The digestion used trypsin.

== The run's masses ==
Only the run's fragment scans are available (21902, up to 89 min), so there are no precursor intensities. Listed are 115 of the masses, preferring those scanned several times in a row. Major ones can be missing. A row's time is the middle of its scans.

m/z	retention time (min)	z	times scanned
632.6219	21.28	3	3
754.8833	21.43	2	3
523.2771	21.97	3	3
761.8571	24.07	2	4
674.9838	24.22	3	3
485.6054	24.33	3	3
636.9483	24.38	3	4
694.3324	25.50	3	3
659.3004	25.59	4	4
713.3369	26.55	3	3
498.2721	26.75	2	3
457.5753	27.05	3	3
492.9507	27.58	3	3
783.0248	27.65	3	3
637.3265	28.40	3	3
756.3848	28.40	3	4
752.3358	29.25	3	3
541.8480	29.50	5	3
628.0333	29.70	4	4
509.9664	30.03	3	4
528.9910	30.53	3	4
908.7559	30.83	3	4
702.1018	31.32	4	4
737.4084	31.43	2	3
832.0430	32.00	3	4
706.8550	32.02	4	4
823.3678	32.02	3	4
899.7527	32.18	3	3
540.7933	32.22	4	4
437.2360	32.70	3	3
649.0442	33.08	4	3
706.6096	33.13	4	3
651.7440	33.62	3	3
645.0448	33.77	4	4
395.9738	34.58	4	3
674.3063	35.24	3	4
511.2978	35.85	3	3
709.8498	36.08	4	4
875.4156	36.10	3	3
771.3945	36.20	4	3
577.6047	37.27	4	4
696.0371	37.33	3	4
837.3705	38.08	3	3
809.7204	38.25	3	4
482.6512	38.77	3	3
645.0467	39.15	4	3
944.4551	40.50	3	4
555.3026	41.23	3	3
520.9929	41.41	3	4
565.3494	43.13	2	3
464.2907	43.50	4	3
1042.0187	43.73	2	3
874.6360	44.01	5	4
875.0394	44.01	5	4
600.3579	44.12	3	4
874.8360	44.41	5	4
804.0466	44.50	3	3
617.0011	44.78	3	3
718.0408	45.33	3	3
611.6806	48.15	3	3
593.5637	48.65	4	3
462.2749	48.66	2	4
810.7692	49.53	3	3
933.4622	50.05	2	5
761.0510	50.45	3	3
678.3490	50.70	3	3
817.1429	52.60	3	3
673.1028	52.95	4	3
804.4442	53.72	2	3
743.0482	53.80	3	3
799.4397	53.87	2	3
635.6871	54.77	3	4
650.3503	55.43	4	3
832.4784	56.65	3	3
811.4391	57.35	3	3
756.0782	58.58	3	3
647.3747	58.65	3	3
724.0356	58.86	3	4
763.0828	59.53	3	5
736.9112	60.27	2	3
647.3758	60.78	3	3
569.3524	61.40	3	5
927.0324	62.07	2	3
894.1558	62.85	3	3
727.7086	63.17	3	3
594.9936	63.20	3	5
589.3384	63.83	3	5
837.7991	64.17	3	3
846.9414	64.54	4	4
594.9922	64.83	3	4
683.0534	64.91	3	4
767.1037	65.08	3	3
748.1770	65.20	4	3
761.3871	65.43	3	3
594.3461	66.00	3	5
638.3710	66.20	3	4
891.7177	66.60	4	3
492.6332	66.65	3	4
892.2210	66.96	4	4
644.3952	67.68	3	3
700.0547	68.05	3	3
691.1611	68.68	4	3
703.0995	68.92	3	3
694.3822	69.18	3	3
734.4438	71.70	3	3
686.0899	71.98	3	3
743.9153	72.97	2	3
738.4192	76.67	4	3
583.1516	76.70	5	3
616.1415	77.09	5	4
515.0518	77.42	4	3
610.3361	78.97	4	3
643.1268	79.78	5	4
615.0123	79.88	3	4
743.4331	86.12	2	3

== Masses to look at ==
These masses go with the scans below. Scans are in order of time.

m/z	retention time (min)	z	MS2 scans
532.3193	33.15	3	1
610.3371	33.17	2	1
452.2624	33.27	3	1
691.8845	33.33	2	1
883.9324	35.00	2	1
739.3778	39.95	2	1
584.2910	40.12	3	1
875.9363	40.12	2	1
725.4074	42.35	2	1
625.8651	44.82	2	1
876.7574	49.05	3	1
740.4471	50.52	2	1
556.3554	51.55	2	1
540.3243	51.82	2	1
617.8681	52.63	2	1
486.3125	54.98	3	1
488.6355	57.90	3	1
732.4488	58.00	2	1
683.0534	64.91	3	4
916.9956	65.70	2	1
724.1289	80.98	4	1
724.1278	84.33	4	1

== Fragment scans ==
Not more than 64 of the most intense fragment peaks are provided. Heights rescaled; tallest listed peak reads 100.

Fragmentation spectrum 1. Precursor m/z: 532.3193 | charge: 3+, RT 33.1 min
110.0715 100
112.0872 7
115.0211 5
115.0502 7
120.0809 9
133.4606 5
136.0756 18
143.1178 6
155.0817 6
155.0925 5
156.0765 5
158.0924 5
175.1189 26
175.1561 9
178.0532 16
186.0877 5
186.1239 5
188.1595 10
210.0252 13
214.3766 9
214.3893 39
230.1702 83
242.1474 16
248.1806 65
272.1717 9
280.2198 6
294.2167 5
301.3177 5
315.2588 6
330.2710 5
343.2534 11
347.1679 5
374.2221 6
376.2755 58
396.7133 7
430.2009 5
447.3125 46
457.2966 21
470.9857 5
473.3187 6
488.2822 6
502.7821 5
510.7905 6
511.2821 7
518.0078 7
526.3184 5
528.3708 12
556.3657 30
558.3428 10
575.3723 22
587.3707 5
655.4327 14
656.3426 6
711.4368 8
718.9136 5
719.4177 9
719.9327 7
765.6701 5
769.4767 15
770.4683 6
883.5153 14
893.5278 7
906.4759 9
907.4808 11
Peptide: (tmt)-INVVNNHQAK(tmt) 99%
Explained peaks:
mz,ion
110.0715,Imm-H
230.1702,cleaved tag
315.2588,a1+
343.2534,b1+
376.2755,y1+
447.3125,y2+
457.2966,b2+
510.7905,b7++
526.3184,precursor-H2O+++
528.3708,a3+
556.3657,b3+
558.3428,y3-NH3+
575.3723,y3+
655.4327,b4+
769.4767,b5+
883.5153,b6+

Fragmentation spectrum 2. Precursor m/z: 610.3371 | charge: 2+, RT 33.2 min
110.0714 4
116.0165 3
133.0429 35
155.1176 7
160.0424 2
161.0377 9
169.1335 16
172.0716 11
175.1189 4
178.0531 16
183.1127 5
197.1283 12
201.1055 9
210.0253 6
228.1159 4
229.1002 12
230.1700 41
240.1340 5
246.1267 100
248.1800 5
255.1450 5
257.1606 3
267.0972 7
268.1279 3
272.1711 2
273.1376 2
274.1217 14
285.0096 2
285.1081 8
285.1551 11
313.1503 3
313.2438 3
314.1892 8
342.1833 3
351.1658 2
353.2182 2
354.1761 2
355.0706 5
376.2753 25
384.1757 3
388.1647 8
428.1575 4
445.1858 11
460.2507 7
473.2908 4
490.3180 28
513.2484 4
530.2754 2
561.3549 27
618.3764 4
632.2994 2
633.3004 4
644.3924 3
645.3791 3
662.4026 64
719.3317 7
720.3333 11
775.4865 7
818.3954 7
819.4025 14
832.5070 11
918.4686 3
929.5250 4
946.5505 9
Peptide: C(cam)INGITANK(tmt) 99%
Explained peaks:
mz,ion
133.0429,a1+
172.0716,internal NG
230.1700,cleaved tag
246.1267,a2+
274.1217,b2+
285.1551,internal ING
376.2753,y1+
388.1647,b3+
428.1575,b4-NH3+
445.1858,b4+
473.2908,y2-NH3+
490.3180,y2+
561.3549,y3+
644.3924,y4-H2O+
645.3791,y4-NH3+
662.4026,y4+
775.4865,y5+
832.5070,y6+
929.5250,y7-NH3+
946.5505,y7+

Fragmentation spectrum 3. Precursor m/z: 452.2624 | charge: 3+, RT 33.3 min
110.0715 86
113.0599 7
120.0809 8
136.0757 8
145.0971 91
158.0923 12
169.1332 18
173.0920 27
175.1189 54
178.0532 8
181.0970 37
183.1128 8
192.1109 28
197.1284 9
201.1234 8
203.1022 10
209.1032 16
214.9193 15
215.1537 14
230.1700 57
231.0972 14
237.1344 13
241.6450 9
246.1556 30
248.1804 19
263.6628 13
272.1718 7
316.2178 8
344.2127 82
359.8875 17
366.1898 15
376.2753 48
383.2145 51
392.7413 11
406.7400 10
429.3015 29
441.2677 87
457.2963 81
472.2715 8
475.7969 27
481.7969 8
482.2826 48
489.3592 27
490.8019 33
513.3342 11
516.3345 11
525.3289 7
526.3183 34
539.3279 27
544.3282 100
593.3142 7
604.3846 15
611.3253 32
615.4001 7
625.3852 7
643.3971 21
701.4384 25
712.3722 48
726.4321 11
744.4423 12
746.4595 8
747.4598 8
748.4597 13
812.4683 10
Peptide: (tmt)-NISVTEVHAR 90%
Explained peaks:
mz,ion
110.0715,Imm-H
158.0923,y1-NH3+
175.1189,y1+
183.1128,internal IS-H2O
192.1109,y3++
201.1234,internal IS
203.1022,internal TE-CO
209.1032,internal HA
230.1700,cleaved tag
231.0972,internal TE
237.1344,internal VH
241.6450,y4++
246.1556,y2+
316.2178,a1+
344.2127,b1+
366.1898,y3-NH3+
383.2145,y3+
429.3015,a2+
457.2963,b2+
482.2826,y4+
516.3345,a3+
526.3183,b3-H2O+
544.3282,b3+
593.3142,y5-H2O+
611.3253,y5+
615.4001,a4+
625.3852,b4-H2O+
643.3971,b4+
712.3722,y6+
726.4321,b5-H2O+
744.4423,b5+

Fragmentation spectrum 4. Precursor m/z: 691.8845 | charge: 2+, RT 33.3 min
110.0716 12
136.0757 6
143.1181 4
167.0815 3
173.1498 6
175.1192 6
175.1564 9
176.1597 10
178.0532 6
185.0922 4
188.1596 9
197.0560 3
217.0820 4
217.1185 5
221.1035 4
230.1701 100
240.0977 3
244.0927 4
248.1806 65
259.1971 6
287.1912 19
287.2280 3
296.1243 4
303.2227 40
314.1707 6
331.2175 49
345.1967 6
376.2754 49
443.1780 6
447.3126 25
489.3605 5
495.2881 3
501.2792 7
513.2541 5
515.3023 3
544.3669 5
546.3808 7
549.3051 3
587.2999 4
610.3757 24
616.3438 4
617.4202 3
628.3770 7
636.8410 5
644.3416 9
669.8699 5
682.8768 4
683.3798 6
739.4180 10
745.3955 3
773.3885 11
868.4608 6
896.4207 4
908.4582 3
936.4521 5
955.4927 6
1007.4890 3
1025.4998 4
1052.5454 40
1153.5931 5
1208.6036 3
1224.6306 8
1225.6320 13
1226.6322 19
Peptide: (tmt)-TPSEEYAK(tmt) 99%
Explained peaks:
mz,ion
136.0757,Imm-Y
167.0815,internal PS-H2O
185.0922,internal PS
217.0820,internal SE
230.1701,cleaved tag
303.2227,a1+
331.2175,b1+
376.2754,y1+
443.1780,internal PSEE
447.3126,y2+
515.3023,b3+
610.3757,y3+
644.3416,b4+
682.8768,precursor-H2O++
683.3798,precursor-H2O++ isotope
739.4180,y4+
745.3955,a5+
773.3885,b5+
868.4608,y5+
908.4582,a6+
936.4521,b6+
955.4927,y6+
1007.4890,b7+
1052.5454,y7+

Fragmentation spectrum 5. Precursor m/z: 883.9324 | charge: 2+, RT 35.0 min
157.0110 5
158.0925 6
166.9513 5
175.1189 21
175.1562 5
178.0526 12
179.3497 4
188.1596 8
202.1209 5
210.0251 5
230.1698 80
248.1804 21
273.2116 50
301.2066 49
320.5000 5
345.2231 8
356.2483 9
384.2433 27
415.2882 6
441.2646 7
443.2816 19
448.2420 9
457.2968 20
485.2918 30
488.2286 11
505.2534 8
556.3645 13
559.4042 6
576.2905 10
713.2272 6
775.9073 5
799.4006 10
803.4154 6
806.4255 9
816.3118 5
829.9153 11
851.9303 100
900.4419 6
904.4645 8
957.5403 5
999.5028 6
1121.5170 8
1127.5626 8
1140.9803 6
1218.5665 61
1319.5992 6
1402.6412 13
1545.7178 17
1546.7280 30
Peptide: (tmt)-AM(ox)TPGC(cam)TVQAC(cam)GLR 99%
Explained peaks:
mz,ion
158.0925,y1-NH3+
175.1189,y1+
230.1698,cleaved tag
273.2116,a1+
301.2066,b1+
345.2231,y3+
384.2433,b2-CH4SO+
448.2420,b2+
485.2918,b3-CH4SO+
488.2286,y4-NH3+
505.2534,y4+
576.2905,y5+
803.4154,y7+
851.9303,precursor-CH4SO++
900.4419,b7-CH4SO+
904.4645,y8+
1121.5170,y10+
1127.5626,b9-CH4SO+
1218.5665,y11+

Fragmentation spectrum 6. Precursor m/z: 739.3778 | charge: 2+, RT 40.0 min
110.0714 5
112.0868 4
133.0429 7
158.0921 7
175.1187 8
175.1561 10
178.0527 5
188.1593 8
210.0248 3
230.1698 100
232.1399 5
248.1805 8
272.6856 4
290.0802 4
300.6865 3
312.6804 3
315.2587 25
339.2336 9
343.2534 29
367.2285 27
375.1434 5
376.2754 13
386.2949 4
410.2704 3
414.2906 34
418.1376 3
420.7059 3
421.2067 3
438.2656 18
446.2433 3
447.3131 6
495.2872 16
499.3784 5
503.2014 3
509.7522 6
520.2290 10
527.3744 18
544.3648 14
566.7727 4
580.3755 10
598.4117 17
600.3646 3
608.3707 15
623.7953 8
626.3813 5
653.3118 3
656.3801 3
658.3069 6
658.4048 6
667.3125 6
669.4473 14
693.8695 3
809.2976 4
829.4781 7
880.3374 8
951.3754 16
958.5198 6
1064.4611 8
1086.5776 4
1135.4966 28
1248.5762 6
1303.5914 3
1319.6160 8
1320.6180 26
Peptide: (tmt)-IAIAAC(cam)EQC(cam)GR 99%
Explained peaks:
mz,ion
112.0868,Imm-R-NH3
133.0429,Imm-C(cam)
158.0921,y1-NH3+
175.1187,y1+
230.1698,cleaved tag
232.1399,y2+
315.2587,a1+
343.2534,b1+
375.1434,y3-NH3+
386.2949,a2+
414.2906,b2+
418.1376,internal C(cam)EQ
499.3784,a3+
503.2014,y4-NH3+
520.2290,y4+
527.3744,b3+
598.4117,b4+
669.4473,b5+
809.2976,y6+
829.4781,b6+
880.3374,y7+
951.3754,y8+
958.5198,b7+
1064.4611,y9+
1086.5776,b8+
1135.4966,y10+

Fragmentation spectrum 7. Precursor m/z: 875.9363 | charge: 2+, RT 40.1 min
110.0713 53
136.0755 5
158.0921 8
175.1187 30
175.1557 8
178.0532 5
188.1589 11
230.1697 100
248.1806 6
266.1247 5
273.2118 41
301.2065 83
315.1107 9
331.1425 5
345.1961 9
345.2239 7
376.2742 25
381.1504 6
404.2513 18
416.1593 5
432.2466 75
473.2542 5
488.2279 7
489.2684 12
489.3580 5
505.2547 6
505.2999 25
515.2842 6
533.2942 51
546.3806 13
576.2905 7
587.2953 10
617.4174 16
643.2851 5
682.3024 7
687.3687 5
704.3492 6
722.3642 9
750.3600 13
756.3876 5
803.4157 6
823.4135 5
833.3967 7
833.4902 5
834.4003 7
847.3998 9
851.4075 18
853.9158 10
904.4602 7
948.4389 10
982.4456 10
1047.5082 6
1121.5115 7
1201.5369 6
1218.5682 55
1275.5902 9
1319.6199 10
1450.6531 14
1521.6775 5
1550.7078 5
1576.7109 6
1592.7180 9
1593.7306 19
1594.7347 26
Compared with scan 5, this peptide measures about 15.99 Da lighter. Shared peaks include that scan's y1+, y3+, y4+, y5+, y7+, y8+, y10+ and y11+. Shifted by that mass: scan 5's b2+ to 432.2466.
Peptide: (tmt)-AMTPGC(cam)TVQAC(cam)GLR 99%
Explained peaks:
mz,ion
158.0921,y1-NH3+
175.1187,y1+
230.1697,cleaved tag
273.2118,a1+
301.2065,b1+
315.1107,internal PGC(cam)
331.1425,internal C(cam)GL
345.2239,y3+
404.2513,a2+
416.1593,internal TPGC(cam)
432.2466,b2+
488.2279,y4-NH3+
505.2547,y4+
505.2999,a3+
515.2842,b3-H2O+
533.2942,b3+
576.2905,y5+
643.2851,internal PGC(cam)TVQ
687.3687,b5+
704.3492,y6+
803.4157,y7+
847.3998,b6+
904.4602,y8+
948.4389,b7+
1047.5082,b8+
1121.5115,y10+
1201.5369,y11-NH3+
1218.5682,y11+
1319.6199,y12+
1450.6531,y13+

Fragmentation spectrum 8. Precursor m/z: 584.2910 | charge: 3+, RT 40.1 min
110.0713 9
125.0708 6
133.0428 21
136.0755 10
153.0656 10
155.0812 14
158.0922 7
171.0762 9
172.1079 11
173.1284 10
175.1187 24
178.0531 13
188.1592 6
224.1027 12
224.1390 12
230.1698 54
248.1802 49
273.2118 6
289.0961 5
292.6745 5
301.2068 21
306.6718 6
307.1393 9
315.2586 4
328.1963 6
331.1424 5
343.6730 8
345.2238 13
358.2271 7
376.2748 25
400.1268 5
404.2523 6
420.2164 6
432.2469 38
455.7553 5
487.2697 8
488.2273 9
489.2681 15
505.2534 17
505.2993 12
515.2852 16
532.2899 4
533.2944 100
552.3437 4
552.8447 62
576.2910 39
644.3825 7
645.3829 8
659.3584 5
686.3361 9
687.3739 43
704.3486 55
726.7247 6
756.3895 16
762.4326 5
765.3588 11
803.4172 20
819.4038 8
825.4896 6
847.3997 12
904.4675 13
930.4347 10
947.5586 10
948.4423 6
The same neutral mass as scan 7, in a different charge state and at about the same time. The peaks in common include scan 7's b7+, y1+, y3+, y4+, y5+, y6+, y7+ and y8+.
Peptide: (tmt)-AMTPGC(cam)TVQAC(cam)GLR 99%
Explained peaks:
mz,ion
133.0428,Imm-C(cam)
155.0812,internal PG
158.0922,y1-NH3+
175.1187,y1+
230.1698,cleaved tag
273.2118,a1+
289.0961,internal AC(cam)G
301.2068,b1+
328.1963,y3-NH3+
331.1424,internal C(cam)GL
345.2238,y3+
404.2523,a2+
432.2469,b2+
488.2273,y4-NH3+
505.2534,y4+
505.2993,a3+
515.2852,b3-H2O+
533.2944,b3+
576.2910,y5+
687.3739,b5+
704.3486,y6+
803.4172,y7+
819.4038,a6+
847.3997,b6+
904.4675,y8+
930.4347,b7-H2O+
948.4423,b7+

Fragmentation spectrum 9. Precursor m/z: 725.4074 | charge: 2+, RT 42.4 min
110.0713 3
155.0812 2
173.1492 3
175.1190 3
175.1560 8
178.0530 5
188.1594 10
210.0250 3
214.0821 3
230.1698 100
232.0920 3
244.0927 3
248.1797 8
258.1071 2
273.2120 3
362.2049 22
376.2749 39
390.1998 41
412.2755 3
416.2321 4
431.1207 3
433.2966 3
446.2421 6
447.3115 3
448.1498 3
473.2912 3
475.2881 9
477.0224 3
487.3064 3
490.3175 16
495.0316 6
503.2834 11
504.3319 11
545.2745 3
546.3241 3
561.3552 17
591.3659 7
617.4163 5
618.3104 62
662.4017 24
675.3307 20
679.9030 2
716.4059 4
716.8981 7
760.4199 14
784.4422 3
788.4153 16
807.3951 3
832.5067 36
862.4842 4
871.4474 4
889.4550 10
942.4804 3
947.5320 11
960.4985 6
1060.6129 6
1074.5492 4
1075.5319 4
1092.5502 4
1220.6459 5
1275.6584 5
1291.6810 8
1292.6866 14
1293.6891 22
Compared with scan 2, the neutral mass is about 230.14 Da heavier. The peaks in common include that scan's y1+, y2+, y3+, y4+ and y6+. Shifted by that mass: scan 2's b3+ to 618.3104, b4+ to 675.3307.
Peptide: (tmt)-C(cam)IN(deam)GITANK(tmt) 99%
Explained peaks:
mz,ion
230.1698,cleaved tag
362.2049,a1+
376.2749,y1+
390.1998,b1+
473.2912,y2-NH3+
475.2881,a2+
490.3175,y2+
503.2834,b2+
561.3552,y3+
618.3104,b3+
662.4017,y4+
675.3307,b4+
716.4059,precursor-H2O++
716.8981,precursor-NH3++
760.4199,a5+
788.4153,b5+
832.5067,y6+
871.4474,b6-H2O+
889.4550,b6+
942.4804,b7-H2O+
947.5320,y7+
960.4985,b7+
1060.6129,y8+
1074.5492,b8+

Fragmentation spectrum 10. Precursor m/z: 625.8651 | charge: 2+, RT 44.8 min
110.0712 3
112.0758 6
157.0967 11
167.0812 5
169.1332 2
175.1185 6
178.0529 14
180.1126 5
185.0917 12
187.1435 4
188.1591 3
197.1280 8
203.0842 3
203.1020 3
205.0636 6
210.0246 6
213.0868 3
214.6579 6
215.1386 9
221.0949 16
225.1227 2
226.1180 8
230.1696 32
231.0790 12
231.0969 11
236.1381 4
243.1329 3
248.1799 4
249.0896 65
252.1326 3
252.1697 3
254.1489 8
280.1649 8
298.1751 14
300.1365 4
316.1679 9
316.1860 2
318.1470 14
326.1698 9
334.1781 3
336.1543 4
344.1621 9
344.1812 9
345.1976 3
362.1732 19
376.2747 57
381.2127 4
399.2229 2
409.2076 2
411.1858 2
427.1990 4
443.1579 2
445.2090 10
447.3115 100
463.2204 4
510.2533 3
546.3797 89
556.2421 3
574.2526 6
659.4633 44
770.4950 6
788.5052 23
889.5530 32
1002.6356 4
Peptide: M(ox)TLTEIVAK(tmt) 99%
Explained peaks:
mz,ion
185.0917,b2-CH4SO+
187.1435,internal TL-CO
197.1280,internal TL-H2O
203.1020,internal TE-CO
213.0868,internal TE-H2O
215.1386,internal TL
221.0949,a2+
225.1227,internal EI-H2O
230.1696,cleaved tag
231.0790,b2-H2O+
231.0969,internal TE
243.1329,internal EI
249.0896,b2+
298.1751,b3-CH4SO+
316.1860,internal TLT
326.1698,internal LTE-H2O
334.1781,a3+
344.1621,b3-H2O+
344.1812,internal LTE
362.1732,b3+
376.2747,y1+
399.2229,b4-CH4SO+
445.2090,b4-H2O+
447.3115,y2+
463.2204,b4+
546.3797,y3+
574.2526,b5-H2O+
659.4633,y4+
770.4950,y5-H2O+
788.5052,y5+
889.5530,y6+
1002.6356,y7+

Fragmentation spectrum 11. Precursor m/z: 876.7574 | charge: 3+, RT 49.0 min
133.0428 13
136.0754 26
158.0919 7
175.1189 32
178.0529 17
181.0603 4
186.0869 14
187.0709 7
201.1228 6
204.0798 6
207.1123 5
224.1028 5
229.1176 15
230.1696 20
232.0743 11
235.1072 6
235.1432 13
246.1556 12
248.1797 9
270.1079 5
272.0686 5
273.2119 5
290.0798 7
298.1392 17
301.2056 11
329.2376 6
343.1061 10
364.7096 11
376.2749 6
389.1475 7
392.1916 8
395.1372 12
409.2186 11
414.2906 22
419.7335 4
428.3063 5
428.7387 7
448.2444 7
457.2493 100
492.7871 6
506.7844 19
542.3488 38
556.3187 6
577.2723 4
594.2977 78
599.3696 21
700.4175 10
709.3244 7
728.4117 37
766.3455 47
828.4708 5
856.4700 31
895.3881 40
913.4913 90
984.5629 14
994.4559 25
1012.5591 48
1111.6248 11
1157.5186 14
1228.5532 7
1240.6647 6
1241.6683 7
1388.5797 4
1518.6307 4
Peptide: (tmt)-ALQGEQGVVEC(cam)AYVEGDGQYAR 99%
Explained peaks:
mz,ion
133.0428,Imm-C(cam)
136.0754,Imm-Y
158.0919,y1-NH3+
175.1189,y1+
186.0869,internal QG
187.0709,internal GE
201.1228,internal VE-CO
204.0798,internal C(cam)A-CO
207.1123,internal AY-CO
229.1176,internal VE
230.1696,cleaved tag
232.0743,internal C(cam)A
235.1072,internal AY
246.1556,y2+
272.0686,internal EC(cam)-H2O
273.2119,a1+
290.0798,internal EC(cam)
301.2056,b1+
389.1475,internal VEC(cam)
392.1916,y3-NH3+
395.1372,internal C(cam)AY
409.2186,y3+
414.2906,b2+
542.3488,b3+
577.2723,y5-NH3+
594.2977,y5+
599.3696,b4+
700.4175,a5+
709.3244,y6+
728.4117,b5+
766.3455,y7+
828.4708,a6+
856.4700,b6+
895.3881,y8+
913.4913,b7+
984.5629,a8+
994.4559,y9+
1012.5591,b8+
1111.6248,b9+
1157.5186,y10+
1228.5532,y11+
1240.6647,b10+
1241.6683,b10+ isotope
1388.5797,y12+

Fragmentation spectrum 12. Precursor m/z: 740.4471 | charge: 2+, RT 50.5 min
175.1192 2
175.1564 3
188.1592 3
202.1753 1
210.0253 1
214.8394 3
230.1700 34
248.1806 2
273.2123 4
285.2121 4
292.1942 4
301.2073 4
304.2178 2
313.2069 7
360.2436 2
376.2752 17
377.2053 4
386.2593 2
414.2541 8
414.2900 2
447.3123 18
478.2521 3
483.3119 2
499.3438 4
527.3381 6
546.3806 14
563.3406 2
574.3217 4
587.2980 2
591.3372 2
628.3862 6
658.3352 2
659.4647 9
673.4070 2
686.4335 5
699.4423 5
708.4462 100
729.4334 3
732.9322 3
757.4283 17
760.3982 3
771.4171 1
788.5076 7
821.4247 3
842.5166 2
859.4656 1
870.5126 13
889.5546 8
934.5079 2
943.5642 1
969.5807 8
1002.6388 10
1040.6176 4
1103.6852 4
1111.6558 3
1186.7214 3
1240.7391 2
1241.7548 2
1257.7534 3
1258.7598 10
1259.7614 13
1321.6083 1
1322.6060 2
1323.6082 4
Against scan 10, the neutral mass is about 229.16 Da heavier. The peaks in common include that scan's y1+, y2+, y3+, y4+, y5+, y6+ and y7+. Moved by the same mass: that scan's b2+ to 478.2521, b3+ to 591.3372.
Peptide: (tmt)-M(ox)TLTEIVAK(tmt) 99%
Explained peaks:
mz,ion
230.1700,cleaved tag
376.2752,y1+
377.2053,b1+
414.2541,b2-CH4SO+
447.3123,y2+
478.2521,b2+
527.3381,b3-CH4SO+
546.3806,y3+
563.3406,a3+
591.3372,b3+
628.3862,b4-CH4SO+
659.4647,y4+
708.4462,precursor-CH4SO++
757.4283,b5-CH4SO+
788.5076,y5+
821.4247,b5+
870.5126,b6-CH4SO+
889.5546,y6+
934.5079,b6+
969.5807,b7-CH4SO+
1002.6388,y7+
1040.6176,b8-CH4SO+
1103.6852,y8+

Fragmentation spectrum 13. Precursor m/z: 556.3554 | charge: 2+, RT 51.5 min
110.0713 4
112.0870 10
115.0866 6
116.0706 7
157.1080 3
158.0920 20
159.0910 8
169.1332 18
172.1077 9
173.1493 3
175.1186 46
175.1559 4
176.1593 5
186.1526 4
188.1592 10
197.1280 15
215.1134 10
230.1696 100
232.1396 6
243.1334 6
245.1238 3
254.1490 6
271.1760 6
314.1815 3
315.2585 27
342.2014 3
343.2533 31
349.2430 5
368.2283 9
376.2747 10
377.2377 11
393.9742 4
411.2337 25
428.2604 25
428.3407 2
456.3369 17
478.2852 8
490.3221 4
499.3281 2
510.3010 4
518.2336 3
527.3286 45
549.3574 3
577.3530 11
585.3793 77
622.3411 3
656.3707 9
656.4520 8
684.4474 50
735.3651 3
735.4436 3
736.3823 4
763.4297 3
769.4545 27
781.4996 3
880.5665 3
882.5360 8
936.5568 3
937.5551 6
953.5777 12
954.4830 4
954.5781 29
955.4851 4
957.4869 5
Peptide: (tmt)-ILEVPVGR 99%
Explained peaks:
mz,ion
112.0870,Imm-R-NH3
157.1080,y1-H2O+
158.0920,y1-NH3+
169.1332,internal VP-CO
175.1186,y1+
197.1280,internal VP
215.1134,y2-NH3+
230.1696,cleaved tag
232.1396,y2+
243.1334,internal LE
254.1490,internal PVG
314.1815,y3-NH3+
315.2585,a1+
342.2014,internal LEV
343.2533,b1+
411.2337,y4-NH3+
428.2604,y4+
428.3407,a2+
456.3369,b2+
510.3010,y5-NH3+
527.3286,y5+
585.3793,b3+
656.3707,y6+
656.4520,a4+
684.4474,b4+
769.4545,y7+
781.4996,b5+
880.5665,b6+

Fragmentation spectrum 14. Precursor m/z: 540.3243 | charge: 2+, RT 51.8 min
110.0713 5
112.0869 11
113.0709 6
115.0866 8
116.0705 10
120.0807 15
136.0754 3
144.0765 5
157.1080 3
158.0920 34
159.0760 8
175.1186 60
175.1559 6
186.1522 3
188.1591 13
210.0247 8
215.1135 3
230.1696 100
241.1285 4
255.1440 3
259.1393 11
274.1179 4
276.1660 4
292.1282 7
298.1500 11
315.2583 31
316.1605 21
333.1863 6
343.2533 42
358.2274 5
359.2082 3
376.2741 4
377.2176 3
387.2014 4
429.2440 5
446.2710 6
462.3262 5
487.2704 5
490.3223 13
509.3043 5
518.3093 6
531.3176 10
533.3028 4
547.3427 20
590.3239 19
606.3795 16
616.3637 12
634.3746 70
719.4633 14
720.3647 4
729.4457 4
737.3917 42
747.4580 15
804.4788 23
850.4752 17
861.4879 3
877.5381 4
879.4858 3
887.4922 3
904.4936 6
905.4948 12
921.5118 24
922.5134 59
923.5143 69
Peptide: (tmt)-LFGSIGTR 99%
Explained peaks:
mz,ion
112.0869,Imm-R-NH3
120.0807,Imm-F
157.1080,y1-H2O+
158.0920,y1-NH3+
159.0760,internal GT
175.1186,y1+
230.1696,cleaved tag
259.1393,y2-NH3+
274.1179,internal FGS-H2O
276.1660,y2+
292.1282,internal FGS
315.2583,a1+
316.1605,y3-NH3+
333.1863,y3+
343.2533,b1+
429.2440,y4-NH3+
446.2710,y4+
462.3262,a2+
490.3223,b2+
531.3176,precursor-H2O++
533.3028,y5+
547.3427,b3+
590.3239,y6+
606.3795,a4+
616.3637,b4-H2O+
634.3746,b4+
719.4633,a5+
720.3647,y7-NH3+
729.4457,b5-H2O+
737.3917,y7+
747.4580,b5+
804.4788,b6+

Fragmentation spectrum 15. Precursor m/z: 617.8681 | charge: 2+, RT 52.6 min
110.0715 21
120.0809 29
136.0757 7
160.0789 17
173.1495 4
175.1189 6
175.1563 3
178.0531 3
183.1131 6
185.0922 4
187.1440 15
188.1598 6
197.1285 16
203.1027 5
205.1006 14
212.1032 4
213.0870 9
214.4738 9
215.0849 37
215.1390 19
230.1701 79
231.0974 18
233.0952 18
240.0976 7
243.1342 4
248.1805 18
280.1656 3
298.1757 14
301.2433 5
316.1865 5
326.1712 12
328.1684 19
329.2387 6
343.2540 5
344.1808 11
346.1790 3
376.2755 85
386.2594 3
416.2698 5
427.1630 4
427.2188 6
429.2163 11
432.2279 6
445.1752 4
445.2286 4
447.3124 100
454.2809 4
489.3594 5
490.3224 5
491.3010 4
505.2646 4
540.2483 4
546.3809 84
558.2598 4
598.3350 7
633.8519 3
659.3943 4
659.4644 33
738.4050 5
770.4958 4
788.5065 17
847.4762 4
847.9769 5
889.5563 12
Relative to scan 10, the neutral mass is about 15.99 Da lighter. Recurring here: that scan's y1+, y2+, y3+, y4+, y5+ and y6+. Shifted by that mass: that scan's b2+ to 233.0952, b3+ to 346.1790.
Peptide: MTLTEIVAK(tmt) 99%
Explained peaks:
mz,ion
187.1440,internal TL-CO
197.1285,internal TL-H2O
203.1027,internal TE-CO
205.1006,a2+
213.0870,internal TE-H2O
215.0849,b2-H2O+
215.1390,internal TL
230.1701,cleaved tag
231.0974,internal TE
233.0952,b2+
243.1342,internal EI
298.1757,internal TLT-H2O
316.1865,internal TLT
326.1712,internal LTE-H2O
328.1684,b3-H2O+
344.1808,internal LTE
346.1790,b3+
376.2755,y1+
429.2163,b4-H2O+
445.2286,internal TLTE
447.3124,y2+
546.3809,y3+
558.2598,b5-H2O+
659.4644,y4+
770.4958,y5-H2O+
788.5065,y5+
889.5563,y6+

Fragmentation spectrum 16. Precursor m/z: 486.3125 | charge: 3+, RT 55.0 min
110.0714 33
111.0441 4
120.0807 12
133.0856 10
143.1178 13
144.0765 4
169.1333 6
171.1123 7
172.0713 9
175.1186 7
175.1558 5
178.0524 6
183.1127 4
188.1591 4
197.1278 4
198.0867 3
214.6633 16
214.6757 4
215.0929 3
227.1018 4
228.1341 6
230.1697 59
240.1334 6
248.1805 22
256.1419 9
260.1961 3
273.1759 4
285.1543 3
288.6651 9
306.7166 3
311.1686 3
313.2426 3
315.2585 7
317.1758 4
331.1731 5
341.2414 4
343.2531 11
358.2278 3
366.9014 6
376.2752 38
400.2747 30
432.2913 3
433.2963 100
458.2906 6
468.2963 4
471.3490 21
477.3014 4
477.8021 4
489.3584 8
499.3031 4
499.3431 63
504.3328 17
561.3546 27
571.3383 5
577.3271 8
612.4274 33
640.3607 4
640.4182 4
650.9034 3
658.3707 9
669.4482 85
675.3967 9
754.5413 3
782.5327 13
Peptide: (tmt)-IGVLGLNGAGK(tmt) 99%
Explained peaks:
mz,ion
143.1178,internal LG-CO
144.0765,internal NG-CO
171.1123,internal LG
172.0713,internal NG
228.1341,internal LN
230.1697,cleaved tag
285.1543,internal GLN
315.2585,a1+
343.2531,b1+
376.2752,y1+
400.2747,b2+
433.2963,y2+
471.3490,a3+
499.3431,b3+
504.3328,y3+
561.3546,y4+
612.4274,b4+
658.3707,y5-NH3+
669.4482,b5+
675.3967,y5+
754.5413,a6+
782.5327,b6+

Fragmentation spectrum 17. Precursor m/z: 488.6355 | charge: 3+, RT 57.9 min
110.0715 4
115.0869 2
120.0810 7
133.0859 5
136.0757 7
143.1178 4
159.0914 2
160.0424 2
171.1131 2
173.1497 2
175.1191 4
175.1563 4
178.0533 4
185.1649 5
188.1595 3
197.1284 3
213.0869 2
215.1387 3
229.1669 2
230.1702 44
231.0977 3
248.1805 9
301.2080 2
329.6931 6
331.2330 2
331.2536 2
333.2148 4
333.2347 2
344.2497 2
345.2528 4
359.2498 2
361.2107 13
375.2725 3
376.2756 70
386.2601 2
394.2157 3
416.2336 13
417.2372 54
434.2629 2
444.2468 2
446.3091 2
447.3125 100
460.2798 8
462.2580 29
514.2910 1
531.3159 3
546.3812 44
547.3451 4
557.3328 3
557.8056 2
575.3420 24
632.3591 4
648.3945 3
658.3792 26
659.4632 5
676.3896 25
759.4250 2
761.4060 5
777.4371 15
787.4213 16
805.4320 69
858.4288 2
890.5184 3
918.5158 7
Compared with scan 15, the neutral mass is about 229.16 Da heavier. Recurring here: that scan's y1+, y2+, y3+ and y4+. Shifted by that mass: scan 15's b2+ to 462.2580, b3+ to 575.3420.
Peptide: (tmt)-MTLTEIVAK(tmt) 99%
Explained peaks:
mz,ion
143.1178,internal VA-CO
171.1131,internal VA
197.1284,internal TL-H2O
213.0869,internal TE-H2O
215.1387,internal TL
230.1702,cleaved tag
231.0977,internal TE
333.2148,a1+
359.2498,y1-NH3+
361.2107,b1+
376.2756,y1+
434.2629,a2+
444.2468,b2-H2O+
447.3125,y2+
462.2580,b2+
546.3812,y3+
547.3451,a3+
557.3328,b3-H2O+
575.3420,b3+
648.3945,a4+
658.3792,b4-H2O+
659.4632,y4+
676.3896,b4+
777.4371,a5+
787.4213,b5-H2O+
805.4320,b5+
890.5184,a6+
918.5158,b6+

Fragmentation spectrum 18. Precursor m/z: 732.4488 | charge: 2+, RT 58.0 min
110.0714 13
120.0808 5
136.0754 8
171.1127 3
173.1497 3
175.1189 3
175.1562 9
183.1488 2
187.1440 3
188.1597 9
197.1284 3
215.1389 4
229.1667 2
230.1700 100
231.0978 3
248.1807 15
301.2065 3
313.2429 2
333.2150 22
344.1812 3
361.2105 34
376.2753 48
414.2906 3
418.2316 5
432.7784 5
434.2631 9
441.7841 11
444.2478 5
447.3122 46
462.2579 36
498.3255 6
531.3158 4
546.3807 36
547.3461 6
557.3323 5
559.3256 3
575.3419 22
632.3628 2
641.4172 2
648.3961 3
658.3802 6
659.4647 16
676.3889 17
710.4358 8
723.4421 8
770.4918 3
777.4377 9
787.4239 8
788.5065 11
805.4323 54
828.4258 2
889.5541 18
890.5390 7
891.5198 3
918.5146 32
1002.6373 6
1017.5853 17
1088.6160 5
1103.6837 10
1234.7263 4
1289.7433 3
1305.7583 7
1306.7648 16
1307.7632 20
The same neutral mass as scan 17, at another charge and at about the same time. Shared peaks include scan 17's b3+, b4+, b5+, b6+, y1+, y2+, y3+ and y4+.
Peptide: (tmt)-MTLTEIVAK(tmt) 99%
Explained peaks:
mz,ion
171.1127,internal VA
187.1440,internal TL-CO
197.1284,internal TL-H2O
215.1389,internal TL
230.1700,cleaved tag
231.0978,internal TE
333.2150,a1+
344.1812,internal LTE
361.2105,b1+
376.2753,y1+
434.2631,a2+
444.2478,b2-H2O+
447.3122,y2+
462.2579,b2+
546.3807,y3+
547.3461,a3+
557.3323,b3-H2O+
575.3419,b3+
648.3961,a4+
658.3802,b4-H2O+
659.4647,y4+
676.3889,b4+
723.4421,precursor-H2O++
770.4918,y5-H2O+
777.4377,a5+
787.4239,b5-H2O+
788.5065,y5+
805.4323,b5+
889.5541,y6+
918.5146,b6+
1002.6373,y7+
1017.5853,b7+
1088.6160,b8+
1103.6837,y8+

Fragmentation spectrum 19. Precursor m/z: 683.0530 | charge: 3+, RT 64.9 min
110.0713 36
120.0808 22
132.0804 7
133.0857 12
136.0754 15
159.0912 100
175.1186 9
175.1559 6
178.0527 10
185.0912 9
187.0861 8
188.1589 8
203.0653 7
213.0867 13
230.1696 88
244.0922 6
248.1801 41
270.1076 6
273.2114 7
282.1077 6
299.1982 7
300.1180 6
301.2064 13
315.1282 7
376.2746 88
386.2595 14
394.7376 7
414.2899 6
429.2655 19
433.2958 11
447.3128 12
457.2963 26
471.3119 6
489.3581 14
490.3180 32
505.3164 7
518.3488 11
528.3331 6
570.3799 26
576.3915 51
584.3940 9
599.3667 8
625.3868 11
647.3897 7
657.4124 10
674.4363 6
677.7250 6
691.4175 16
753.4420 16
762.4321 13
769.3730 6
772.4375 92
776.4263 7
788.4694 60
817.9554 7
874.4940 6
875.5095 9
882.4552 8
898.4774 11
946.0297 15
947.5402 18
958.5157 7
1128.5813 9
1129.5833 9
Peptide: (tmt)-GVALSDWSTLPDSLK(tmt) 99%
Explained peaks:
mz,ion
159.0912,Imm-W
185.0912,internal PD-CO
203.0653,internal SD
213.0867,internal PD
230.1696,cleaved tag
282.1077,internal PDS-H2O
300.1180,internal PDS
376.2746,y1+
386.2595,b2+
394.7376,y5++
457.2963,b3+
489.3581,y2+
570.3799,b4+
576.3915,y3+
657.4124,b5+
691.4175,y4+
772.4375,b6+
788.4694,y5+
958.5157,b7+
1128.5813,b9-H2O+
1129.5833,b9-H2O+ isotope

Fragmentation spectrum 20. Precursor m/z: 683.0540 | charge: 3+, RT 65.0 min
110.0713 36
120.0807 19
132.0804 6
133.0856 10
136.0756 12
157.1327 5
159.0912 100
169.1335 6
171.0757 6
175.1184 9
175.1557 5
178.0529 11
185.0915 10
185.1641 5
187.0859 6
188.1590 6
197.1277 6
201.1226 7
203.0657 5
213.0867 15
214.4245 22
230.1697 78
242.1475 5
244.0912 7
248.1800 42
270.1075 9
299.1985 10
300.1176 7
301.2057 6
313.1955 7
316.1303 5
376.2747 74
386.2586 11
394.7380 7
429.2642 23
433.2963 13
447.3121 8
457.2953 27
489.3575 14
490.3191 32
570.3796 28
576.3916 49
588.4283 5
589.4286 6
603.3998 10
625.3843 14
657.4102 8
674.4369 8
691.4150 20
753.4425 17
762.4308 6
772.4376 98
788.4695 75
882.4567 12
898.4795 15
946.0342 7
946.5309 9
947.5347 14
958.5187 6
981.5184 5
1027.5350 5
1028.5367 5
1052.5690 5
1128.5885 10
Same precursor as scan 19 and at about the same time. Shared peaks include scan 19's b6+, b7+, y1+, y2+, y3+, y4+, y5+ and y5++.
Peptide: (tmt)-GVALSDWSTLPDSLK(tmt) 99%
Explained peaks:
mz,ion
159.0912,Imm-W
185.0915,internal PD-CO
201.1226,internal LS
203.0657,internal SD
213.0867,internal PD
230.1697,cleaved tag
300.1176,internal PDS
376.2747,y1+
386.2586,b2+
394.7380,y5++
457.2953,b3+
489.3575,y2+
570.3796,b4+
576.3916,y3+
657.4102,b5+
691.4150,y4+
772.4376,b6+
788.4695,y5+
958.5187,b7+
1027.5350,b8-H2O+
1028.5367,b8-H2O+ isotope
1128.5885,b9-H2O+

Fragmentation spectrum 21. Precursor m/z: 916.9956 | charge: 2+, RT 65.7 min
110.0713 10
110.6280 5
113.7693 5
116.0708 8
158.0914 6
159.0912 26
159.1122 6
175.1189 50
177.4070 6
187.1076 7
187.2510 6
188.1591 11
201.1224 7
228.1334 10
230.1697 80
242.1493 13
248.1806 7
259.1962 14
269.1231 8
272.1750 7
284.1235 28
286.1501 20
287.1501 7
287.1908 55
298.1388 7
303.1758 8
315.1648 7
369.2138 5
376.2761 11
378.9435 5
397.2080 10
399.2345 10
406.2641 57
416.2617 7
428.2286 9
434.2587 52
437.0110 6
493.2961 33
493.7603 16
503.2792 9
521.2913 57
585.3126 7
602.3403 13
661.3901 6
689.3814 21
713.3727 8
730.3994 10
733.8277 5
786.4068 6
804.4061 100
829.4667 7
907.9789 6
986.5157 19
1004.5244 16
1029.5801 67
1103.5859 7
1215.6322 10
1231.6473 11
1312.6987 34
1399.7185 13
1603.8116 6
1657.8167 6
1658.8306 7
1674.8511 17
Peptide: (tmt)-GFSPADISVQWLQR 99%
Explained peaks:
mz,ion
158.0914,y1-NH3+
159.0912,Imm-W
159.1122,internal SV-CO
175.1189,y1+
187.1076,internal SV
201.1224,internal IS
228.1334,internal VQ
230.1697,cleaved tag
242.1493,internal LQ
259.1962,a1+
284.1235,internal PAD
286.1501,y2-NH3+
287.1908,b1+
303.1758,y2+
315.1648,internal SVQ
397.2080,internal PADI
399.2345,y3-NH3+
406.2641,a2+
416.2617,y3+
428.2286,internal QWL
434.2587,b2+
493.2961,a3+
503.2792,b3-H2O+
521.2913,b3+
585.3126,y4-NH3+
602.3403,y4+
661.3901,a5+
689.3814,b5+
713.3727,y5-NH3+
730.3994,y5+
804.4061,b6+
829.4667,y6+
986.5157,b8-H2O+
1004.5244,b8+
1029.5801,y8+
1103.5859,b9+
1231.6473,b10+
1312.6987,y11+
1399.7185,y12+

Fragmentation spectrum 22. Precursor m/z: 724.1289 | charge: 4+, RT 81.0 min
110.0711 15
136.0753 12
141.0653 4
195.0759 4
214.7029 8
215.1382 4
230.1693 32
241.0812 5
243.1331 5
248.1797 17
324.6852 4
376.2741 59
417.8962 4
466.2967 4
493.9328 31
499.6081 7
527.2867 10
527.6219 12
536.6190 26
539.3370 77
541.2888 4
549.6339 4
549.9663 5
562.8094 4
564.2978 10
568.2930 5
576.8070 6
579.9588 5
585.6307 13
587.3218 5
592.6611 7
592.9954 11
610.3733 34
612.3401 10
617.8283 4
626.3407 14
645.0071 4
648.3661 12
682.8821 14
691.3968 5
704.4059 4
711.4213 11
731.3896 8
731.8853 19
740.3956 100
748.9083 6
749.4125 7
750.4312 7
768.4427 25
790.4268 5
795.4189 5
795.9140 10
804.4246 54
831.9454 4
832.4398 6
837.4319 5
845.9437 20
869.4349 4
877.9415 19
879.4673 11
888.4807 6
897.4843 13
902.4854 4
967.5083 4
Peptide: (tmt)-RFDRYNAVIDQM(ox)LEEGTAYK(tmt) 99%
Explained peaks:
mz,ion
136.0753,Imm-Y
215.1382,internal LE-CO
230.1693,cleaved tag
243.1331,internal LE
324.6852,b3++
376.2741,y1+
417.8962,b8+++
493.9328,b10+++
536.6190,b11+++
539.3370,y2+
541.2888,b6++
568.2930,b7-NH3++
576.8070,b7++
585.6307,b12+++
610.3733,y3+
617.8283,b8-NH3++
626.3407,b8++
648.3661,b3+
682.8821,b9++
711.4213,y4+
731.3896,b10-H2O++
731.8853,b10-NH3++
740.3956,b10++
750.4312,y5-H2O+
768.4427,y5+
795.4189,b11-H2O++
795.9140,b11-NH3++
804.4246,b11++
869.4349,b12-NH3++
877.9415,b12++
879.4673,y6-H2O+
897.4843,y6+

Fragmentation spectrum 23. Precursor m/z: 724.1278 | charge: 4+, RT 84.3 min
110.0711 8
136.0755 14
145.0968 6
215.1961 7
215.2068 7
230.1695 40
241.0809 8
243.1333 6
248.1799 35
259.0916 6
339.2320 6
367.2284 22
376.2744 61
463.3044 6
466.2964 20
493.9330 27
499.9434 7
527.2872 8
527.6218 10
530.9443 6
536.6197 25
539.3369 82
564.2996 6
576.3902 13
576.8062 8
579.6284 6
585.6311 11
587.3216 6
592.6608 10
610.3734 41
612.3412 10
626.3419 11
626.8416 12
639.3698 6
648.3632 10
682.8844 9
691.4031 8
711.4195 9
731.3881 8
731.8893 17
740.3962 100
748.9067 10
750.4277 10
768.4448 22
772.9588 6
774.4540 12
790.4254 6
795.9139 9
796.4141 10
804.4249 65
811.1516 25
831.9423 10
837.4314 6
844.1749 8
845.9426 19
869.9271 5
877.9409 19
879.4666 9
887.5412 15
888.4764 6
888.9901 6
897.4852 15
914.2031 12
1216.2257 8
Same precursor as scan 22, but 3 min later. Recurring here: that scan's b12++, b12+++, y1+, y2+, y3+, y4+, y5+ and y6+.
Peptide: (tmt)-RFDRYNAVIDQM(ox)LEEGTAYK(tmt) 99%
Explained peaks:
mz,ion
136.0755,Imm-Y
230.1695,cleaved tag
241.0809,internal EE-H2O
243.1333,internal LE
259.0916,internal EE
376.2744,y1+
493.9330,b10+++
536.6197,b11+++
539.3369,y2+
576.8062,b7++
585.6311,b12+++
610.3734,y3+
626.3419,b8++
626.8416,b8++ isotope
648.3632,b3+
682.8844,b9++
711.4195,y4+
731.3881,b10-H2O++
731.8893,b10-NH3++
740.3962,b10++
750.4277,y5-H2O+
768.4448,y5+
795.9139,b11-NH3++
796.4141,b11-NH3++ isotope
804.4249,b11++
877.9409,b12++
879.4666,y6-H2O+
897.4852,y6+

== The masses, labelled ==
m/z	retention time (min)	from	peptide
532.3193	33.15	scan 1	(tmt)-INVVNNHQAK(tmt)
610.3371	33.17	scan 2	C(cam)INGITANK(tmt)
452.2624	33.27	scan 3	(tmt)-NISVTEVHAR
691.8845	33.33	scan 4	(tmt)-TPSEEYAK(tmt)
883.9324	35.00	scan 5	(tmt)-AM(ox)TPGC(cam)TVQAC(cam)GLR
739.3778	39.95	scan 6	(tmt)-IAIAAC(cam)EQC(cam)GR
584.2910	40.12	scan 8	(tmt)-AMTPGC(cam)TVQAC(cam)GLR
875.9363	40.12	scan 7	(tmt)-AMTPGC(cam)TVQAC(cam)GLR
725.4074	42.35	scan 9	(tmt)-C(cam)IN(deam)GITANK(tmt)
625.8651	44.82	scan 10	M(ox)TLTEIVAK(tmt)
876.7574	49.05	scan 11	(tmt)-ALQGEQGVVEC(cam)AYVEGDGQYAR
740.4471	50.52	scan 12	(tmt)-M(ox)TLTEIVAK(tmt)
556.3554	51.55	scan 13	(tmt)-ILEVPVGR
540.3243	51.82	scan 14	(tmt)-LFGSIGTR
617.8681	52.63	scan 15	MTLTEIVAK(tmt)
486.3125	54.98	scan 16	(tmt)-IGVLGLNGAGK(tmt)
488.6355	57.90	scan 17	(tmt)-MTLTEIVAK(tmt)
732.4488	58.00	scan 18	(tmt)-MTLTEIVAK(tmt)
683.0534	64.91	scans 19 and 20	(tmt)-GVALSDWSTLPDSLK(tmt)
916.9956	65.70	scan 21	(tmt)-GFSPADISVQWLQR
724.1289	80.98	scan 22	(tmt)-RFDRYNAVIDQM(ox)LEEGTAYK(tmt)
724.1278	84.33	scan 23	(tmt)-RFDRYNAVIDQM(ox)LEEGTAYK(tmt)